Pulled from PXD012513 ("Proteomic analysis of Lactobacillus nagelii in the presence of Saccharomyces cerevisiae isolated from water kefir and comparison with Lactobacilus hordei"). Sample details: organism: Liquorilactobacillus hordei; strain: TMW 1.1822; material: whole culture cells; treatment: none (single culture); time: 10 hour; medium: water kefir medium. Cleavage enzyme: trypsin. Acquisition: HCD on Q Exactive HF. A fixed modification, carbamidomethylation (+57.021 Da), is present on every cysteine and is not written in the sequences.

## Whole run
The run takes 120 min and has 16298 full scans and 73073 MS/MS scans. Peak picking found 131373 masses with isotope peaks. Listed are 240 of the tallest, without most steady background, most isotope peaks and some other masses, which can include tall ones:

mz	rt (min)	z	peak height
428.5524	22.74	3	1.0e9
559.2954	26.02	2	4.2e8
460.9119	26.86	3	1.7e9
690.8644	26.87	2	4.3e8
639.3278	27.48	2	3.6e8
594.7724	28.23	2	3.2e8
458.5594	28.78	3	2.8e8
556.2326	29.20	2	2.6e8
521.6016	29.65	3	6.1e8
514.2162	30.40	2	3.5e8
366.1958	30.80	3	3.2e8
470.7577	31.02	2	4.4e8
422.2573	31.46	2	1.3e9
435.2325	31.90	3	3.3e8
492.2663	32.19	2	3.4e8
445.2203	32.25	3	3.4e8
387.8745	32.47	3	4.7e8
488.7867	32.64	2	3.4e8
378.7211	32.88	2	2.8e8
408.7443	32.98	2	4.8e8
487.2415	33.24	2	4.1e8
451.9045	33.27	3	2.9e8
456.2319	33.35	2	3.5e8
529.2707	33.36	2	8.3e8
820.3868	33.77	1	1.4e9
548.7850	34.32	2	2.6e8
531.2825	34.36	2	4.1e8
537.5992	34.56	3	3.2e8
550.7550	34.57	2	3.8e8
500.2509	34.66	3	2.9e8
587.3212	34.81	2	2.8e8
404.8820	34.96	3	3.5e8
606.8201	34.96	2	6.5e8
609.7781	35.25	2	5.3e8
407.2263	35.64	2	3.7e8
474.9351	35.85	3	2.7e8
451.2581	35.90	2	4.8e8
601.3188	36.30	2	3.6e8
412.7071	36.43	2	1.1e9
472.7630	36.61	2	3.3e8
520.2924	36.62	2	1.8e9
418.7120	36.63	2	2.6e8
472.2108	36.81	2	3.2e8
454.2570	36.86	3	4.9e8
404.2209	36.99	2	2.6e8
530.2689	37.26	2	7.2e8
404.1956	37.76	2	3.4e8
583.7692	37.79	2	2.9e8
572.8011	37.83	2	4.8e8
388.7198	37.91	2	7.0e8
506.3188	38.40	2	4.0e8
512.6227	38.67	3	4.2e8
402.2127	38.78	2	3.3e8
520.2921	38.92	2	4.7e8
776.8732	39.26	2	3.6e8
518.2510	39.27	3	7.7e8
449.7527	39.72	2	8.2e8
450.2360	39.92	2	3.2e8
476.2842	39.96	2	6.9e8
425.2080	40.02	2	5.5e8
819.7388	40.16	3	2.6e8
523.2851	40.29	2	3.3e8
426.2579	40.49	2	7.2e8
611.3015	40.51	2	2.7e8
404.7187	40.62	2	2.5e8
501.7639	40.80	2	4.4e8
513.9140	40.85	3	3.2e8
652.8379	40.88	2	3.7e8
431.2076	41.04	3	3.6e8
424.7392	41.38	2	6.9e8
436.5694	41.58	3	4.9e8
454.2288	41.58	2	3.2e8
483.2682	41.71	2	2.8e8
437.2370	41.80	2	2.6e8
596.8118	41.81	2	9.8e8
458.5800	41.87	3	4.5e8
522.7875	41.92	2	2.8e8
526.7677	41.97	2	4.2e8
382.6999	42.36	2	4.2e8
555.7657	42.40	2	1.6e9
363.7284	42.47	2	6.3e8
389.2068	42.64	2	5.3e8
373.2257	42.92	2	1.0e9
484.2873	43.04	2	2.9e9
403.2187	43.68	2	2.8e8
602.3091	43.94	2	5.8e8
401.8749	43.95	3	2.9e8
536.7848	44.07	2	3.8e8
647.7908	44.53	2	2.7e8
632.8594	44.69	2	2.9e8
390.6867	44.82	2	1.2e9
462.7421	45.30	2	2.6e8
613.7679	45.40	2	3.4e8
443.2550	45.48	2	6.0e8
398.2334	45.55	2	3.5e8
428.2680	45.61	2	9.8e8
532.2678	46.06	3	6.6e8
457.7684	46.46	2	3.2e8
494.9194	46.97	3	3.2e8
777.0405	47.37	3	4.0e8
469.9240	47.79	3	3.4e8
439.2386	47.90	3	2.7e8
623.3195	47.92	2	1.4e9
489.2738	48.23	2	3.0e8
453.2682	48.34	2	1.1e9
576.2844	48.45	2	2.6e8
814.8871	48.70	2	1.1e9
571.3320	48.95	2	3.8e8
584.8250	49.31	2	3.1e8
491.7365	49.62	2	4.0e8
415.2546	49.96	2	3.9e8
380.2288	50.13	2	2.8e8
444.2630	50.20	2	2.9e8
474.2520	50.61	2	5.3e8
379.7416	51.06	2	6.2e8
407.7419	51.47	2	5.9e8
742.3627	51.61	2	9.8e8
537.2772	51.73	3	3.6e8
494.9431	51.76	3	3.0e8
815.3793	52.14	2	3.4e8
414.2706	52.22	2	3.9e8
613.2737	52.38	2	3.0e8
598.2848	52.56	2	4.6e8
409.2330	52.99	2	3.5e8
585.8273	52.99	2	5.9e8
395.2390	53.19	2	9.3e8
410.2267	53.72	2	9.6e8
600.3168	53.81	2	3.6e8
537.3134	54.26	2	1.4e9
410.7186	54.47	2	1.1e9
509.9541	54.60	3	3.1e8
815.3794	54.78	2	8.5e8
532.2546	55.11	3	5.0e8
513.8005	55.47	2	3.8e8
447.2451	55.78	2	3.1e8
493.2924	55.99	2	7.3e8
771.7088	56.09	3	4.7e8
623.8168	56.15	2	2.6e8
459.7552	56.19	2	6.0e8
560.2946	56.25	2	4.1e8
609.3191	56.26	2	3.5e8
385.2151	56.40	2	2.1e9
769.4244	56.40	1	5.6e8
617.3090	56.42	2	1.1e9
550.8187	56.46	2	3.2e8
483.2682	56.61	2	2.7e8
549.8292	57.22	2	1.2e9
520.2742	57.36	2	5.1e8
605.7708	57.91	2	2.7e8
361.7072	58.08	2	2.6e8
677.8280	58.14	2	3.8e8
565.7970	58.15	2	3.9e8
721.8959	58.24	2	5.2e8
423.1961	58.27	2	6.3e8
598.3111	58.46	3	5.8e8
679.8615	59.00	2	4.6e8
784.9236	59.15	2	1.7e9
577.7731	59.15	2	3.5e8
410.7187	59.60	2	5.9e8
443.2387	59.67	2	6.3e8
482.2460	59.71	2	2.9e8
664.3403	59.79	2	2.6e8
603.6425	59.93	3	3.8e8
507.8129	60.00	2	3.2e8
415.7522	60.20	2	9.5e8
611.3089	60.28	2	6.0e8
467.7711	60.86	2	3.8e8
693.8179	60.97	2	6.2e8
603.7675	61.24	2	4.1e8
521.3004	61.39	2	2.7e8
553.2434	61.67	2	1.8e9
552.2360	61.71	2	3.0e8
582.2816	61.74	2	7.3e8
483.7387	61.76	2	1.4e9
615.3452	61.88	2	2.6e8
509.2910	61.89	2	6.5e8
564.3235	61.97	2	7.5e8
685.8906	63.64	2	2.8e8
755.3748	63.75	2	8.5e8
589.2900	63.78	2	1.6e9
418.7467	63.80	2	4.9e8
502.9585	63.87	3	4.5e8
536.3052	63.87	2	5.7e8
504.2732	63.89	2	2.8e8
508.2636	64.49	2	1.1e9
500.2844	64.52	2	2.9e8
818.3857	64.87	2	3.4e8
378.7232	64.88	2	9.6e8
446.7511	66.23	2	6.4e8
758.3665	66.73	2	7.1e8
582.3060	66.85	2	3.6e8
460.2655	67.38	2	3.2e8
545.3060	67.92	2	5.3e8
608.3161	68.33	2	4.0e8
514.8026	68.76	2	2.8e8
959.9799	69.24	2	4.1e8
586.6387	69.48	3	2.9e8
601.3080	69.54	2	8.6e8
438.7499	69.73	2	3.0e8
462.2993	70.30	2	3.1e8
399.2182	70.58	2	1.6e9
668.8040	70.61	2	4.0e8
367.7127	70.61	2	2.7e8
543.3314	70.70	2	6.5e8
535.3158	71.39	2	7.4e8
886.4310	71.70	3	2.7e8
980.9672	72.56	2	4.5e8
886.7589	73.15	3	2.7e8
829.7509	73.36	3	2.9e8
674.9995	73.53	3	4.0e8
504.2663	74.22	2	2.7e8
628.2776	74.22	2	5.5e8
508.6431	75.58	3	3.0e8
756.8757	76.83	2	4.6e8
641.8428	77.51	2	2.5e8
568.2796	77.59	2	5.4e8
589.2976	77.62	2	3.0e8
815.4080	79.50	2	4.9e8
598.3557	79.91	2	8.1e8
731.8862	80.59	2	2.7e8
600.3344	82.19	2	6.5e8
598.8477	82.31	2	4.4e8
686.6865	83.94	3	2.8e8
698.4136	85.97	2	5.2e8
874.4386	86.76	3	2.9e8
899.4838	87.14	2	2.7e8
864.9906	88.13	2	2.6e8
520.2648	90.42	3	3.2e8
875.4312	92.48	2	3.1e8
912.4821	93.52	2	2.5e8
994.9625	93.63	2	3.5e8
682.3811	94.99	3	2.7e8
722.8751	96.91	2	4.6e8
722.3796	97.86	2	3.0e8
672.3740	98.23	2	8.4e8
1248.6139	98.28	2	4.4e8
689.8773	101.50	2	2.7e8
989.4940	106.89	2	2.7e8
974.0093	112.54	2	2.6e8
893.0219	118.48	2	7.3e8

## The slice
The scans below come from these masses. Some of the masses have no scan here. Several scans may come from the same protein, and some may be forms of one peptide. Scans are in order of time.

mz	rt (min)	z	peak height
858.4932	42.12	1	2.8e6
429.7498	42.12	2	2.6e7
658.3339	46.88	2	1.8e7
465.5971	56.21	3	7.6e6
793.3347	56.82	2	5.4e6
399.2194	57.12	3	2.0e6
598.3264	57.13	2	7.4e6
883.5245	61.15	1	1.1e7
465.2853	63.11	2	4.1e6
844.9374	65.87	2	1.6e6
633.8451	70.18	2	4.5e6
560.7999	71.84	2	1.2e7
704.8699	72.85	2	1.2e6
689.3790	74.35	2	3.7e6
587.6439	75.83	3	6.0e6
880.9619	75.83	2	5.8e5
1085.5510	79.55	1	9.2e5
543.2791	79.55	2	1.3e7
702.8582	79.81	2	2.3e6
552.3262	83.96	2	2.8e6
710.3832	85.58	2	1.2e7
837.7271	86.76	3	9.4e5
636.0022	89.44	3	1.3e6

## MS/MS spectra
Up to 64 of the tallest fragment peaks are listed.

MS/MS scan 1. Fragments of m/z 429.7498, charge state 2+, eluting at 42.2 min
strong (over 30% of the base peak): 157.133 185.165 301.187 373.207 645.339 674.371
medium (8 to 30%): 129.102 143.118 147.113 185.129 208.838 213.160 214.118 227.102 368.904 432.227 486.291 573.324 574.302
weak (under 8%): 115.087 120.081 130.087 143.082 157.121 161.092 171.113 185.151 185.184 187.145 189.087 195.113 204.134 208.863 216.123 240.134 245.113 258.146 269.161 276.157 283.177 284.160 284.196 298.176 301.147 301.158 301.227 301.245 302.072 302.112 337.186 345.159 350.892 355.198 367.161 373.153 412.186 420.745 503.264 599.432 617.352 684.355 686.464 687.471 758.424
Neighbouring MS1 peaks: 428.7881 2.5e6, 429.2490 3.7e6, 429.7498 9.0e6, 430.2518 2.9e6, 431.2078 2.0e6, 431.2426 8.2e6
Proposed sequence: AITSLPEK
Match probability: 99%
From: Flavocytochrome c (BSQ49_00605, A0A3S6QLQ7, Liquorilactobacillus hordei)
Explained peaks: 129.102 -> y(1)-H2O+, 130.087 -> y(1)-NH3+, 147.113 -> y(1)+, 157.133 -> a(2)+, 185.129 -> b(2)+, 258.146 -> y(2)-H2O+, 276.157 -> y(2)+, 298.176 -> int(SLP), 355.198 -> b(4)-H2O+, 373.207 -> b(4)+, 420.745 -> prec-H2O++, 486.291 -> b(5)+, 573.324 -> y(5)+, 674.371 -> y(6)+

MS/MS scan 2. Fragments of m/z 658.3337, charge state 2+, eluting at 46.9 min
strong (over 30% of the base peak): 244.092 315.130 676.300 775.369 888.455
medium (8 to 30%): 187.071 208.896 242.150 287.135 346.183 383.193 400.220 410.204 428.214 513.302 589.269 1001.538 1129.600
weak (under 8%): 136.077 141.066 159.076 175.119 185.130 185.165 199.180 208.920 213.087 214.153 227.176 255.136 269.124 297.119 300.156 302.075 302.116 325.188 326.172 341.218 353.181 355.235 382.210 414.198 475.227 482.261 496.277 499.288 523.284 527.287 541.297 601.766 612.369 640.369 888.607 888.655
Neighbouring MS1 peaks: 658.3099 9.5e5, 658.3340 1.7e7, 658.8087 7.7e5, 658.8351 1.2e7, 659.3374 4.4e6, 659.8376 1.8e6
Proposed sequence: GEGAILVSNEGNR
Match probability: 99%
From: Flavocytochrome c (BSQ49_00605, A0A3S6QLQ7, Liquorilactobacillus hordei)
Explained peaks: 159.076 -> a(2)+, 175.119 -> y(1)+, 185.130 -> int(AI), 187.071 -> b(2)+, 199.180 -> int(IL-CO), 227.176 -> int(IL), 242.150 -> int(GAI), 244.092 -> b(3)+, 287.135 -> a(4)+, 297.119 -> b(4)-H2O+, 315.130 -> b(4)+, 346.183 -> y(3)+, 355.235 -> int(GAIL), 400.220 -> a(5)+, 410.204 -> b(5)-H2O+, 428.214 -> b(5)+, 475.227 -> y(4)+, 513.302 -> a(6)+, 523.284 -> b(6)-H2O+, 541.297 -> b(6)+, 589.269 -> y(5)+, 612.369 -> a(7)+, 640.369 -> b(7)+, 676.300 -> y(6)+, 775.369 -> y(7)+, 888.455 -> y(8)+, 1001.538 -> y(9)+, 1129.600 -> y(11)+

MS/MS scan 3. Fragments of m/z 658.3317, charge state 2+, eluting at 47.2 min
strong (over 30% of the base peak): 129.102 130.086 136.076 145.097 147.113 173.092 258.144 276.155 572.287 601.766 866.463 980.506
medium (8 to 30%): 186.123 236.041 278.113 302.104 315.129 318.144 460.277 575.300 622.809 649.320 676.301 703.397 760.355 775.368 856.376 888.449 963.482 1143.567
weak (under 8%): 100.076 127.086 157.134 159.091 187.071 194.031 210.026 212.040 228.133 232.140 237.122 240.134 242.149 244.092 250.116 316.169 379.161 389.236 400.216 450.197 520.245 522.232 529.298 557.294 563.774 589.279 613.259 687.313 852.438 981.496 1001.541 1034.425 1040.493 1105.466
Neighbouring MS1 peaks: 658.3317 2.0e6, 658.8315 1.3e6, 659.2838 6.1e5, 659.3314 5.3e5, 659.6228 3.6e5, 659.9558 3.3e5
Same precursor as scan 2 and at about the same time. The peaks in common include scan 2's b(2)+, b(3)+, b(4)+, y(6)+, y(7)+, y(8)+ and y(9)+.
Proposed sequence: GEGAILVSNEGNR
Match probability: 90%
From: Flavocytochrome c (BSQ49_00605, A0A3S6QLQ7, Liquorilactobacillus hordei)
Explained peaks: 187.071 -> b(2)+, 244.092 -> b(3)+, 315.129 -> b(4)+, 676.301 -> y(6)+, 775.368 -> y(7)+, 888.449 -> y(8)+, 1001.541 -> y(9)+

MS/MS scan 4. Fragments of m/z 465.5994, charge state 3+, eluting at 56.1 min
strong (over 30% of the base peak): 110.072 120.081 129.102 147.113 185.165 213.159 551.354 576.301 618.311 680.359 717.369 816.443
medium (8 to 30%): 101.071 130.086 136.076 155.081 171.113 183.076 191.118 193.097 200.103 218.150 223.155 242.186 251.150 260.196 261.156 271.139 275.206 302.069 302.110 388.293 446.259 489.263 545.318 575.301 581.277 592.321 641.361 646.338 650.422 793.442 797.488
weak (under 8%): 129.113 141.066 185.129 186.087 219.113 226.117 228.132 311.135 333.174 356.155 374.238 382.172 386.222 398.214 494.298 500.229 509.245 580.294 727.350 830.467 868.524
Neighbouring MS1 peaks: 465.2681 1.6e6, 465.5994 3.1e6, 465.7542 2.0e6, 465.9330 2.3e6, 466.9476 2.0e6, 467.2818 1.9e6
Proposed sequence: QAAQQAFVYLKK
Match probability: 99%
From: Flavocytochrome c (BSQ49_00605, A0A3S6QLQ7, Liquorilactobacillus hordei)
Explained peaks: 101.071 -> a(1)+, 120.081 -> F immonium, 129.102 -> y(1)-H2O+, 130.086 -> y(1)-NH3+, 136.076 -> Y immonium, 147.113 -> y(1)+, 183.076 -> b(2)-NH3+, 200.103 -> b(2)+, 271.139 -> b(3)+, 275.206 -> y(2)+, 382.172 -> b(4)-NH3+, 388.293 -> y(3)+, 509.245 -> b(5)-H2O+, 551.354 -> y(4)+, 580.294 -> b(6)-H2O+, 581.277 -> b(6)-NH3+, 650.422 -> y(5)+, 727.350 -> b(7)-H2O+, 797.488 -> y(6)+, 868.524 -> y(7)+

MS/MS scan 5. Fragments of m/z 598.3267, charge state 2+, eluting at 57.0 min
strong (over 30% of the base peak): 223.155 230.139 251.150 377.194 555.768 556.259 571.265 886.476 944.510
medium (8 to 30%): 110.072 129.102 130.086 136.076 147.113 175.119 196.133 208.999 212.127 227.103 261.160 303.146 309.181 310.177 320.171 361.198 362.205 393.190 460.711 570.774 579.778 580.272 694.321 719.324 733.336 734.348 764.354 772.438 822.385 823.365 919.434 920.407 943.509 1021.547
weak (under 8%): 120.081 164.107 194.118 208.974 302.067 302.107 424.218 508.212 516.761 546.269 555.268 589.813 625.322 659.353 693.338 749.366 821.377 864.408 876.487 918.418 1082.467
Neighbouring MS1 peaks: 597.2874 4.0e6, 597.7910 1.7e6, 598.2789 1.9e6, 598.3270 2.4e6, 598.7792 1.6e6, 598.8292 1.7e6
Proposed sequence: YRPELLNYK
Match probability: 99%
From: Flavocytochrome c (BSQ49_00605, A0A3S6QLQ7, Liquorilactobacillus hordei)
Explained peaks: 129.102 -> y(1)-H2O+, 130.086 -> y(1)-NH3+, 136.076 -> Y immonium, 147.113 -> y(1)+, 303.146 -> b(2)-NH3+, 310.177 -> y(2)+, 320.171 -> b(2)+, 424.218 -> y(3)+, 516.761 -> b(8)-NH3++, 546.269 -> b(4)+, 589.813 -> prec-NH3++, 659.353 -> b(5)+, 772.438 -> b(6)+, 876.487 -> y(7)+, 886.476 -> b(7)+

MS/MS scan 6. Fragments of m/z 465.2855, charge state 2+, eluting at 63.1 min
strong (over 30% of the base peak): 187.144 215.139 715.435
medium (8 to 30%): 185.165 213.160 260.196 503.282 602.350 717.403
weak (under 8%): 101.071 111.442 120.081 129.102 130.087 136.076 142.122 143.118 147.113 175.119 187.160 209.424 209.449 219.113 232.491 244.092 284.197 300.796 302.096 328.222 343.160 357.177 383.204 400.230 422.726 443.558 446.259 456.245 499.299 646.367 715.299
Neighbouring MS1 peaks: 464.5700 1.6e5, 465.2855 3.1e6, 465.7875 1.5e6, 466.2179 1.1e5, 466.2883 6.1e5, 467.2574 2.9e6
Proposed sequence: TILVGGELK
Match probability: 99%
From: DeoR family transcriptional regulator (BSQ49_00320, A0A3S6QLM4, Liquorilactobacillus hordei)
Explained peaks: 129.102 -> y(1)-H2O+, 130.087 -> y(1)-NH3+, 147.113 -> y(1)+, 185.165 -> int(LV-CO), 187.144 -> a(2)+, 213.160 -> int(LV), 215.139 -> b(2)+, 244.092 -> int(GGE), 260.196 -> y(2)+, 328.222 -> b(3)+, 343.160 -> int(VGGE), 357.177 -> int(GGEL), 446.259 -> y(4)+, 503.282 -> y(5)+, 602.350 -> y(6)+, 715.435 -> y(7)+

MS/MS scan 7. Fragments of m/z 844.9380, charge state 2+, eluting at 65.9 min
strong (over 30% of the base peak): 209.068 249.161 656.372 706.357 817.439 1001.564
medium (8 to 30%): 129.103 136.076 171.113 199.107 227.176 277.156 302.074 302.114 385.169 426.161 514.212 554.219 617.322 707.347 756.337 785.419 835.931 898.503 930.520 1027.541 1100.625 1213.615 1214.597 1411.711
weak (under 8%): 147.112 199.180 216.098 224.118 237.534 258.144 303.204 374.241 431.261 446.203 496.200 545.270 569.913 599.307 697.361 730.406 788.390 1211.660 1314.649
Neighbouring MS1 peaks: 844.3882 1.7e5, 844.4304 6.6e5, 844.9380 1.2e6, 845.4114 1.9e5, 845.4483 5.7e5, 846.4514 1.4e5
Proposed sequence: QSSGTQVAISIGEGVQK
Match probability: 90%
From: Flavocytochrome c (BSQ49_00605, A0A3S6QLQ7, Liquorilactobacillus hordei)
Explained peaks: 129.103 -> y(1)-H2O+, 147.112 -> y(1)+, 216.098 -> b(2)+, 258.144 -> y(2)-NH3+, 374.241 -> y(3)+, 431.261 -> y(4)+, 599.307 -> y(6)-H2O+, 617.322 -> y(6)+, 656.372 -> y(13)-H2O++, 730.406 -> y(7)+, 817.439 -> y(8)+, 835.931 -> prec-H2O++, 930.520 -> y(9)+, 1001.564 -> y(10)+, 1100.625 -> y(11)+, 1211.660 -> y(12)-NH3+

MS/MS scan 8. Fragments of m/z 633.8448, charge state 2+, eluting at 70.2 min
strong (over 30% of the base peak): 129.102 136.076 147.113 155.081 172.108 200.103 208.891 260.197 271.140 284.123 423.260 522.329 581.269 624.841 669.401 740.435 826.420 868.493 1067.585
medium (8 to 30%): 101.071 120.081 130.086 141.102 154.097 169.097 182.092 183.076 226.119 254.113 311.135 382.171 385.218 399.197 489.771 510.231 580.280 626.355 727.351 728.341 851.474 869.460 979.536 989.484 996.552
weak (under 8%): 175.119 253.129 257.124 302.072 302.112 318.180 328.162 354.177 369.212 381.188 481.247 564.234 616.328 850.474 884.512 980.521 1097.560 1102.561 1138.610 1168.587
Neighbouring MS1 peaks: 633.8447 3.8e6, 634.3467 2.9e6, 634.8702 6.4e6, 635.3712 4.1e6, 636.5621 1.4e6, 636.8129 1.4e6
Relative to scan 4, the neutral mass is about 128.10 Da lighter. The peaks in common include scan 4's b(2)+, b(3)+ and y(1)+. Shifted by that mass: that scan's y(3)+ to 260.197 (y(2)+ here), y(4)+ to 423.260 (y(3)+ here), y(5)+ to 522.329 (y(4)+ here), y(6)+ to 669.401 (y(5)+ here), y(7)+ to 740.435 (y(6)+ here).
Proposed sequence: QAAQQAFVYLK
Match probability: 99%
From: Flavocytochrome c (BSQ49_00605, A0A3S6QLQ7, Liquorilactobacillus hordei)
Explained peaks: 101.071 -> a(1)+, 120.081 -> F immonium, 129.102 -> y(1)-H2O+, 130.086 -> y(1)-NH3+, 136.076 -> Y immonium, 147.113 -> y(1)+, 172.108 -> a(2)+, 182.092 -> b(2)-H2O+, 183.076 -> b(2)-NH3+, 200.103 -> b(2)+, 253.129 -> b(3)-H2O+, 254.113 -> b(3)-NH3+, 257.124 -> int(QQ), 260.197 -> y(2)+, 271.140 -> b(3)+, 318.180 -> int(AFV), 328.162 -> int(AQQ), 381.188 -> b(4)-H2O+, 382.171 -> b(4)-NH3+, 399.197 -> b(4)+, 423.260 -> y(3)+, 481.247 -> int(AFVY), 510.231 -> b(5)-NH3+, 522.329 -> y(4)+, 580.280 -> b(6)-H2O+, 581.269 -> b(6)-NH3+, 624.841 -> prec-H2O++, 669.401 -> y(5)+, 727.351 -> b(7)-H2O+, 728.341 -> b(7)-NH3+, 740.435 -> y(6)+, 826.420 -> b(8)-H2O+, 851.474 -> y(7)-NH3+, 868.493 -> y(7)+, 989.484 -> b(9)-H2O+, 996.552 -> y(8)+, 1067.585 -> y(9)+, 1102.561 -> b(10)-H2O+

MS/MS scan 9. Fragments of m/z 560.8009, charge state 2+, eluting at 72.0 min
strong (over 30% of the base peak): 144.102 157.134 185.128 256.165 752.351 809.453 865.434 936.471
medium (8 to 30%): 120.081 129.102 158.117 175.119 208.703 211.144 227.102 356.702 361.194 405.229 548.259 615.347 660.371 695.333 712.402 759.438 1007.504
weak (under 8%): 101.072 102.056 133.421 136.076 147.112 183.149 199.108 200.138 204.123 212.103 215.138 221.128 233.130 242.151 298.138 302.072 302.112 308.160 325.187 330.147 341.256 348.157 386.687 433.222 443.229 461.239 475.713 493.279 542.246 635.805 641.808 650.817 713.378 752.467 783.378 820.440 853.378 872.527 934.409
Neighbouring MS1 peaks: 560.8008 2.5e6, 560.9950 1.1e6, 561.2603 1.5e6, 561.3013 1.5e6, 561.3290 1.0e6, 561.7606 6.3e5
Proposed sequence: no peptide assigned

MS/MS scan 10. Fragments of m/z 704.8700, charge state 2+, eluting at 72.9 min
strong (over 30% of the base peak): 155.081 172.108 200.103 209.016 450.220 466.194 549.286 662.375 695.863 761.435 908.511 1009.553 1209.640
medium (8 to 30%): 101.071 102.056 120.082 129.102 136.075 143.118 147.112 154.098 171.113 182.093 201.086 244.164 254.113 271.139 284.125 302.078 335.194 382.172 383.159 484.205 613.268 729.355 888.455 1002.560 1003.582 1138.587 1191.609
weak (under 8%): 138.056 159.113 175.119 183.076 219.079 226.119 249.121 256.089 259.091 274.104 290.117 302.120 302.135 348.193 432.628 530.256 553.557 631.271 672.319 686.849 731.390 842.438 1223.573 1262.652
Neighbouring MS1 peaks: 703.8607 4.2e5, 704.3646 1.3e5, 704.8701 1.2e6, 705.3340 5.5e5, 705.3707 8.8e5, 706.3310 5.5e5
Proposed sequence: QAAETFVLVDSTK
Match probability: 99%
From: DeoR family transcriptional regulator (BSQ49_00320, A0A3S6QLM4, Liquorilactobacillus hordei)
Explained peaks: 101.071 -> a(1)+, 102.056 -> E immonium, 120.082 -> F immonium, 129.102 -> y(1)-H2O+, 147.112 -> y(1)+, 172.108 -> a(2)+, 182.093 -> b(2)-H2O+, 183.076 -> b(2)-NH3+, 200.103 -> b(2)+, 201.086 -> int(AE), 249.121 -> int(TF), 254.113 -> b(3)-NH3+, 271.139 -> b(3)+, 284.125 -> int(AET-H2O), 302.135 -> int(AET), 335.194 -> y(3)+, 348.193 -> int(TFV), 382.172 -> b(4)-H2O+, 383.159 -> b(4)-NH3+, 450.220 -> y(4)+, 484.205 -> b(5)-NH3+, 549.286 -> y(5)+, 631.271 -> b(6)-NH3+, 662.375 -> y(6)+, 695.863 -> prec-H2O++, 729.355 -> b(7)-H2O+, 761.435 -> y(7)+, 842.438 -> b(8)-H2O+, 908.511 -> y(8)+, 1009.553 -> y(9)+, 1138.587 -> y(10)+, 1191.609 -> y(11)-H2O+, 1209.640 -> y(11)+, 1262.652 -> y(12)-H2O+

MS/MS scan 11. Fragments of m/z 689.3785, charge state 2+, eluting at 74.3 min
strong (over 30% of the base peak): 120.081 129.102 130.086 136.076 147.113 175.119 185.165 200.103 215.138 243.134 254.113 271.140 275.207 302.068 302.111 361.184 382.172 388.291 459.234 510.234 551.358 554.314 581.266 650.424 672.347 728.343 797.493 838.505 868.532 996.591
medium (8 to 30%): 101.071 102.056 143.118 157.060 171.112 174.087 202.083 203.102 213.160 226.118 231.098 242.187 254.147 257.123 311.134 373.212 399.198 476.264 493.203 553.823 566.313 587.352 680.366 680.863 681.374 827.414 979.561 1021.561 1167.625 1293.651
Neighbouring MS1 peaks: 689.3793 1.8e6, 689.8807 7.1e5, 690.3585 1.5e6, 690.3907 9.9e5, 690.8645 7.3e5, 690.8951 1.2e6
Against scan 4, this peptide measures about 17.03 Da lighter. Recurring here: scan 4's y(1)+, y(2)+, y(3)+, y(4)+, y(5)+, y(6)+ and y(7)+. Shifted by that mass: scan 4's b(3)+ to 254.113.
Proposed sequence: [-17.0265]-QAAQQAFVYLKK
Match probability: 99%
From: Flavocytochrome c (BSQ49_00605, A0A3S6QLQ7, Liquorilactobacillus hordei)
Explained peaks: 101.071 -> Q immonium, 120.081 -> F immonium, 129.102 -> y(1)-H2O+, 130.086 -> y(1)-NH3+, 136.076 -> Y immonium, 147.113 -> y(1)+, 200.103 -> int(AQ), 226.118 -> a(3)+, 242.187 -> int(LK), 254.113 -> b(3)+, 257.123 -> int(QQ), 271.140 -> int(AAQ), 275.207 -> y(2)+, 382.172 -> b(4)+, 388.291 -> y(3)+, 399.198 -> int(AAQQ), 493.203 -> b(5)-NH3+, 510.234 -> b(5)+, 551.358 -> y(4)+, 554.314 -> y(9)-NH3++, 581.266 -> b(6)+, 650.424 -> y(5)+, 680.366 -> prec-H2O++, 680.863 -> prec-NH3++, 728.343 -> b(7)+, 797.493 -> y(6)+, 827.414 -> b(8)+, 868.532 -> y(7)+, 979.561 -> y(8)-NH3+, 996.591 -> y(8)+

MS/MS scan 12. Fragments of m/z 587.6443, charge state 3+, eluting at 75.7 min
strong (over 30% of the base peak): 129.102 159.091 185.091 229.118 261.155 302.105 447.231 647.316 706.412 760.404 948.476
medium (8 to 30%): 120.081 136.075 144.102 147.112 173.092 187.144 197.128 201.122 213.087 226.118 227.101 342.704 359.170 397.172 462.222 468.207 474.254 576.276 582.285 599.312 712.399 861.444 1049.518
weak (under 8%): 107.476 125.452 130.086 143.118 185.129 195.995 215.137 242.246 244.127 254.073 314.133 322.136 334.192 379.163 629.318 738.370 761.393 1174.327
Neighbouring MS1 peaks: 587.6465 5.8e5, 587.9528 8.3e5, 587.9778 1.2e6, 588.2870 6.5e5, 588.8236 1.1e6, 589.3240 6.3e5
Proposed sequence: IDKQNLTSTLAEWNK
Match probability: 99%
From: Flavocytochrome c (BSQ49_00605, A0A3S6QLQ7, Liquorilactobacillus hordei)
Explained peaks: 129.102 -> y(1)-H2O+, 130.086 -> y(1)-NH3+, 147.112 -> y(1)+, 159.091 -> W immonium, 185.129 -> int(LA), 187.144 -> int(LT-CO), 197.128 -> int(LT-H2O), 201.122 -> a(2)+, 215.137 -> int(LT), 229.118 -> b(2)+, 244.127 -> y(2)-NH3+, 261.155 -> y(2)+, 447.231 -> y(3)+, 576.276 -> y(4)+, 582.285 -> b(5)-NH3+, 599.312 -> b(5)+, 647.316 -> y(5)+, 712.399 -> b(6)+, 760.404 -> y(6)+, 861.444 -> y(7)+, 948.476 -> y(8)+, 1049.518 -> y(9)+

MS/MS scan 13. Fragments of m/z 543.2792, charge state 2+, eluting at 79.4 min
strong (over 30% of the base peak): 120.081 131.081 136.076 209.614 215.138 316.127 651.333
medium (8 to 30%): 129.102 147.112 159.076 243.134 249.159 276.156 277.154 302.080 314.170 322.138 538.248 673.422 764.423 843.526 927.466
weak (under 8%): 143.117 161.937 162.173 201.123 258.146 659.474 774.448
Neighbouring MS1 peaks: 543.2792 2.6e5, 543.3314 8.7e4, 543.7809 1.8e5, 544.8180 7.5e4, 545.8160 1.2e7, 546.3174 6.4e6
Proposed sequence: SAYLIFDEK
Match probability: 99%
From: Flavocytochrome c (BSQ49_00605, A0A3S6QLQ7, Liquorilactobacillus hordei)
Explained peaks: 120.081 -> F immonium, 129.102 -> y(1)-H2O+, 131.081 -> a(2)+, 136.076 -> Y immonium, 147.112 -> y(1)+, 159.076 -> b(2)+, 249.159 -> int(YL-CO), 258.146 -> y(2)-H2O+, 276.156 -> y(2)+, 277.154 -> int(YL), 322.138 -> b(3)+, 538.248 -> y(4)+, 651.333 -> y(5)+, 764.423 -> y(6)+

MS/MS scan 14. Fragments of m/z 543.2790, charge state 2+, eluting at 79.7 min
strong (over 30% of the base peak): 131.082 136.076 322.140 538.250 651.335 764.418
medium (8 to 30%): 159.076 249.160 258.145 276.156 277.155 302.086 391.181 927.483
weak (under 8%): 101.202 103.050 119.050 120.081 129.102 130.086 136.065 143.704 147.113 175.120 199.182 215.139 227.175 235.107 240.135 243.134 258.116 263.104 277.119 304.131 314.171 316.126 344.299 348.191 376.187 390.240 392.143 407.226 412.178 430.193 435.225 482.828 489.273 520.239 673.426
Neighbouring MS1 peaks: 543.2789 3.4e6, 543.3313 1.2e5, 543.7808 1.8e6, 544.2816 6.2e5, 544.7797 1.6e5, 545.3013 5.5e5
The same precursor as scan 13 and at about the same time. Shared peaks include that scan's b(2)+, b(3)+, y(1)+, y(2)+, y(4)+, y(5)+ and y(6)+.
Proposed sequence: SAYLIFDEK
Match probability: 99%
From: Flavocytochrome c (BSQ49_00605, A0A3S6QLQ7, Liquorilactobacillus hordei)
Explained peaks: 120.081 -> F immonium, 129.102 -> y(1)-H2O+, 130.086 -> y(1)-NH3+, 131.082 -> a(2)+, 136.076 -> Y immonium, 147.113 -> y(1)+, 159.076 -> b(2)+, 199.182 -> int(LI-CO), 227.175 -> int(LI), 235.107 -> int(AY), 249.160 -> int(YL-CO), 258.145 -> y(2)-H2O+, 263.104 -> int(FD), 276.156 -> y(2)+, 277.155 -> int(YL), 304.131 -> b(3)-H2O+, 322.140 -> b(3)+, 348.191 -> int(AYL), 376.187 -> int(IFD), 390.240 -> int(YLI), 391.181 -> y(3)+, 392.143 -> int(FDE), 407.226 -> a(4)+, 435.225 -> b(4)+, 489.273 -> int(LIFD), 520.239 -> y(4)-H2O+, 538.250 -> y(4)+, 651.335 -> y(5)+, 764.418 -> y(6)+, 927.483 -> y(7)+

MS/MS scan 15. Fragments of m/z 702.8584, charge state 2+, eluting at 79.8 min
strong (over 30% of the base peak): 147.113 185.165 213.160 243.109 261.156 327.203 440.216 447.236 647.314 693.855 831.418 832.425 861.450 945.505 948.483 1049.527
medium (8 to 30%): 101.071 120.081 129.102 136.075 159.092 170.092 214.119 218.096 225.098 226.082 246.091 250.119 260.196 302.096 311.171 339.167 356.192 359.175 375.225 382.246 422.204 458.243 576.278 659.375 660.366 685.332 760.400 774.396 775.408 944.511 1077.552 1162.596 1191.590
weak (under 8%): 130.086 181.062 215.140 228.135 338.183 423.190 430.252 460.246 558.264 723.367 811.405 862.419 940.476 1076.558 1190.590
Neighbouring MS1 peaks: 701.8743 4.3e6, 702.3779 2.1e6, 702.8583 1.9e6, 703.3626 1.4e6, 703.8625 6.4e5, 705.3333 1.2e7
Against scan 12, this peptide measures about 356.21 Da lighter. Shared peaks include that scan's y(2)+, y(3)+, y(4)+, y(5)+, y(6)+, y(7)+, y(8)+ and y(9)+. Shifted by that mass: scan 12's b(5)+ to 243.109 (b(2)+ here), b(6)+ to 356.192 (b(3)+ here).
Proposed sequence: QNLTSTLAEWNK
Match probability: 99%
From: Flavocytochrome c (BSQ49_00605, A0A3S6QLQ7, Liquorilactobacillus hordei)
Explained peaks: 101.071 -> a(1)+, 129.102 -> y(1)-H2O+, 130.086 -> y(1)-NH3+, 147.113 -> y(1)+, 159.092 -> W immonium, 215.140 -> int(LT), 225.098 -> b(2)-H2O+, 226.082 -> b(2)-NH3+, 228.135 -> int(NL), 243.109 -> b(2)+, 261.156 -> y(2)+, 338.183 -> b(3)-H2O+, 339.167 -> b(3)-NH3+, 356.192 -> b(3)+, 440.216 -> b(4)-NH3+, 447.236 -> y(3)+, 558.264 -> y(4)-H2O+, 576.278 -> y(4)+, 647.314 -> y(5)+, 693.855 -> prec-H2O++, 760.400 -> y(6)+, 861.450 -> y(7)+, 940.476 -> b(9)-H2O+, 948.483 -> y(8)+, 1049.527 -> y(9)+

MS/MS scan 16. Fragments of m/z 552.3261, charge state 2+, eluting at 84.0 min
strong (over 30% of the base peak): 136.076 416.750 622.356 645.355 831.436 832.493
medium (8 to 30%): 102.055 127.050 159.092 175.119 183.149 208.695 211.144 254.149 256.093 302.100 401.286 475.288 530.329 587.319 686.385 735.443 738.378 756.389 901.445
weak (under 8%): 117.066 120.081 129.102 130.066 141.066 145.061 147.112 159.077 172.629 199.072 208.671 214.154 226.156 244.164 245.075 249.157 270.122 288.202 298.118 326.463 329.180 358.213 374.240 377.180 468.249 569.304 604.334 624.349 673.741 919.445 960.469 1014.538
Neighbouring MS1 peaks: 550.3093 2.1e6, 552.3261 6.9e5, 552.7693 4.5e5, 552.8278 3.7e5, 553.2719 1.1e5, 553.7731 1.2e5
Proposed sequence: ASIPLFTQVK
Match probability: 99%
From: Flavocytochrome c (BSQ49_00605, A0A3S6QLQ7, Liquorilactobacillus hordei)
Explained peaks: 120.081 -> F immonium, 129.102 -> y(1)-H2O+, 141.066 -> b(2)-H2O+, 147.112 -> y(1)+, 159.077 -> b(2)+, 183.149 -> int(IP-CO), 211.144 -> int(IP), 244.164 -> a(3)+, 254.149 -> b(3)-H2O+, 329.180 -> int(TQV), 358.213 -> int(PLF), 374.240 -> y(3)+, 377.180 -> int(FTQ), 416.750 -> y(7)++, 475.288 -> y(4)+, 587.319 -> int(PLFTQ), 622.356 -> y(5)+, 686.385 -> int(PLFTQV), 735.443 -> y(6)+, 832.493 -> y(7)+
Apparently also in the isolation window: GSEWDEILR, charge 2, m/z 552.77; its peaks: 145.061 -> b(2)+, 175.119 -> y(1)+, 288.202 -> y(2)+, 401.286 -> y(3)+, 530.329 -> y(4)+, 645.355 -> y(5)+, 831.436 -> y(6)+

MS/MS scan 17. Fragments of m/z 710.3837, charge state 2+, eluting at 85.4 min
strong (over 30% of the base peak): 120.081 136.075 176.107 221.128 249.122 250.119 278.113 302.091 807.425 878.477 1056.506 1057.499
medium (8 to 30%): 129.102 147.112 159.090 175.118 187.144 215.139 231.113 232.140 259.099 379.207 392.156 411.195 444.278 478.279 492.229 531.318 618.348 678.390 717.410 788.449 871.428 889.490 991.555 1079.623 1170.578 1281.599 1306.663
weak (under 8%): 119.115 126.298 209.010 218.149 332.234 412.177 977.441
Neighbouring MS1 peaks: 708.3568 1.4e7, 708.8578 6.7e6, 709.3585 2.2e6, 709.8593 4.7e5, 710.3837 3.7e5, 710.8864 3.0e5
Proposed sequence: IGGNSIAETVVFGR
Match probability: 99%
From: Flavocytochrome c (BSQ49_00605, A0A3S6QLQ7, Liquorilactobacillus hordei)
Explained peaks: 120.081 -> F immonium, 175.118 -> y(1)+, 232.140 -> y(2)+, 379.207 -> y(3)+, 411.195 -> b(5)-H2O+, 412.177 -> b(5)-NH3+, 478.279 -> y(4)+, 678.390 -> y(6)+, 807.425 -> y(7)+, 878.477 -> y(8)+, 991.555 -> y(9)+, 1306.663 -> y(13)+

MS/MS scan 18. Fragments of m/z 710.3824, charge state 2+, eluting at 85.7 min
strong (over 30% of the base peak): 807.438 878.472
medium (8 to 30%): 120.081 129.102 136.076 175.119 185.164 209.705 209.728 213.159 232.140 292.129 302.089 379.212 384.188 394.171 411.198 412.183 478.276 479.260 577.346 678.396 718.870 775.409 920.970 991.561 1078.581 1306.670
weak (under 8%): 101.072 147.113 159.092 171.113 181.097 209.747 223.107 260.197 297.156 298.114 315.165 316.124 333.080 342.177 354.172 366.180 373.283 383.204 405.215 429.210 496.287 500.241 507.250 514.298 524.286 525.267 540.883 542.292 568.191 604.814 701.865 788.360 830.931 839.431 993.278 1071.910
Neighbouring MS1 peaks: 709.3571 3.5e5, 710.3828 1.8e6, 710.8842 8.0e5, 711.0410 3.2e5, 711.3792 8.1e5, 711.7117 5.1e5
Same precursor as scan 17 and at about the same time. Shared peaks include scan 17's y(2)+, y(3)+, y(4)+, y(6)+, y(7)+, y(8)+, y(9)+ and y(13)+.
Proposed sequence: IGGNSIAETVVFGR
Match probability: 99%
From: Flavocytochrome c (BSQ49_00605, A0A3S6QLQ7, Liquorilactobacillus hordei)
Explained peaks: 120.081 -> F immonium, 171.113 -> b(2)+, 175.119 -> y(1)+, 232.140 -> y(2)+, 297.156 -> int(NSI-H2O), 315.165 -> int(NSI), 316.124 -> int(GGNS), 342.177 -> b(4)+, 379.212 -> y(3)+, 411.198 -> b(5)-H2O+, 412.183 -> b(5)-NH3+, 429.210 -> b(5)+, 478.276 -> y(4)+, 496.287 -> y(9)++, 514.298 -> a(6)+, 524.286 -> b(6)-H2O+, 525.267 -> b(6)-NH3+, 542.292 -> b(6)+, 577.346 -> y(5)+, 678.396 -> y(6)+, 701.865 -> prec-NH3++, 807.438 -> y(7)+, 878.472 -> y(8)+, 991.561 -> y(9)+, 1078.581 -> y(10)+, 1306.670 -> y(13)+

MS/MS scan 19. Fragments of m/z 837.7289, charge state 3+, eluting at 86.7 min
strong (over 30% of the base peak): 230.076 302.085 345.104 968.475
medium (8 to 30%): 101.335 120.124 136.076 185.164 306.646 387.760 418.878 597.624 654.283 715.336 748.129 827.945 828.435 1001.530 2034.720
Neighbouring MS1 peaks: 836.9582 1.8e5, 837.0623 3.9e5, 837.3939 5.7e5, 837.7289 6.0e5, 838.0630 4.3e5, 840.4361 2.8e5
Proposed sequence: not identified

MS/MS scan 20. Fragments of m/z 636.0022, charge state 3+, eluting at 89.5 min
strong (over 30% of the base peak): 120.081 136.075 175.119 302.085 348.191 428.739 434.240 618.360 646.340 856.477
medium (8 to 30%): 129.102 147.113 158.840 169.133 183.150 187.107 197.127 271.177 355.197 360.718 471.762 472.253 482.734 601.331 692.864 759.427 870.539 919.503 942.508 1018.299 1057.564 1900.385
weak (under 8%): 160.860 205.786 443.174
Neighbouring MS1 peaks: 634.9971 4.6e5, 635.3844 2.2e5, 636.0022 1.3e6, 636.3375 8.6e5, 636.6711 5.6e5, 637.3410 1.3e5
Proposed sequence: PEKFVFTSNPIEQLEK
Match probability: 90%
From: Flavocytochrome c (BSQ49_00605, A0A3S6QLQ7, Liquorilactobacillus hordei)
Explained peaks: 120.081 -> F immonium, 129.102 -> y(1)-H2O+, 147.113 -> y(1)+, 348.191 -> int(VFT), 355.197 -> b(3)+, 428.739 -> y(7)++, 601.331 -> b(5)+, 646.340 -> y(5)+, 759.427 -> y(6)+, 856.477 -> y(7)+, 1057.564 -> y(9)+

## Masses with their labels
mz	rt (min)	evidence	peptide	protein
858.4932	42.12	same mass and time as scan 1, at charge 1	AITSLPEK	Flavocytochrome c (A0A3S6QLQ7)
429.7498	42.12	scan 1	AITSLPEK	Flavocytochrome c (A0A3S6QLQ7)
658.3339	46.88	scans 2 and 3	GEGAILVSNEGNR	Flavocytochrome c (A0A3S6QLQ7)
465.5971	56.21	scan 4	QAAQQAFVYLKK	Flavocytochrome c (A0A3S6QLQ7)
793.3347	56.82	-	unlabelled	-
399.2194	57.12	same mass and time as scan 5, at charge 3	YRPELLNYK	Flavocytochrome c (A0A3S6QLQ7)
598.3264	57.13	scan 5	YRPELLNYK	Flavocytochrome c (A0A3S6QLQ7)
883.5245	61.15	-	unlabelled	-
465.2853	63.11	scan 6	TILVGGELK	DeoR family transcriptional regulator (A0A3S6QLM4)
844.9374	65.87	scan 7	QSSGTQVAISIGEGVQK	Flavocytochrome c (A0A3S6QLQ7)
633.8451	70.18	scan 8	QAAQQAFVYLK	Flavocytochrome c (A0A3S6QLQ7)
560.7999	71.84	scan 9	unlabelled	-
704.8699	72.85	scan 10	QAAETFVLVDSTK	DeoR family transcriptional regulator (A0A3S6QLM4)
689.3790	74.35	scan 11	[-17.0265]-QAAQQAFVYLKK	Flavocytochrome c (A0A3S6QLQ7)
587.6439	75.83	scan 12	IDKQNLTSTLAEWNK	Flavocytochrome c (A0A3S6QLQ7)
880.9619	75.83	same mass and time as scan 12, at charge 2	IDKQNLTSTLAEWNK	Flavocytochrome c (A0A3S6QLQ7)
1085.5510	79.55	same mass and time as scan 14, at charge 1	SAYLIFDEK	Flavocytochrome c (A0A3S6QLQ7)
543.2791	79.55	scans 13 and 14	SAYLIFDEK	Flavocytochrome c (A0A3S6QLQ7)
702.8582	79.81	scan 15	QNLTSTLAEWNK	Flavocytochrome c (A0A3S6QLQ7)
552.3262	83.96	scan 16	ASIPLFTQVK	Flavocytochrome c (A0A3S6QLQ7)
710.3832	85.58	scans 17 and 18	IGGNSIAETVVFGR	Flavocytochrome c (A0A3S6QLQ7)
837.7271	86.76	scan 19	unlabelled	-
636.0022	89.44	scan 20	PEKFVFTSNPIEQLEK	Flavocytochrome c (A0A3S6QLQ7)

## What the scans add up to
- Scans 1, 2, 3, 4, 5, 7, 8, 11, 12, 13, 14, 15, 16, 17, 18 and 20: 12 peptides of Flavocytochrome c (BSQ49_00605, A0A3S6QLQ7, Liquorilactobacillus hordei). These scans cover residues 2-17, 160-169, 176-192, 216-224, 274-286, 300-316, 348-362 and 438-463 of its 463 residues.
- Scans 6 and 10: 2 peptides of DeoR family transcriptional regulator (BSQ49_00320, A0A3S6QLM4, Liquorilactobacillus hordei). These scans cover residues 137-145 and 198-210 of its 251 residues.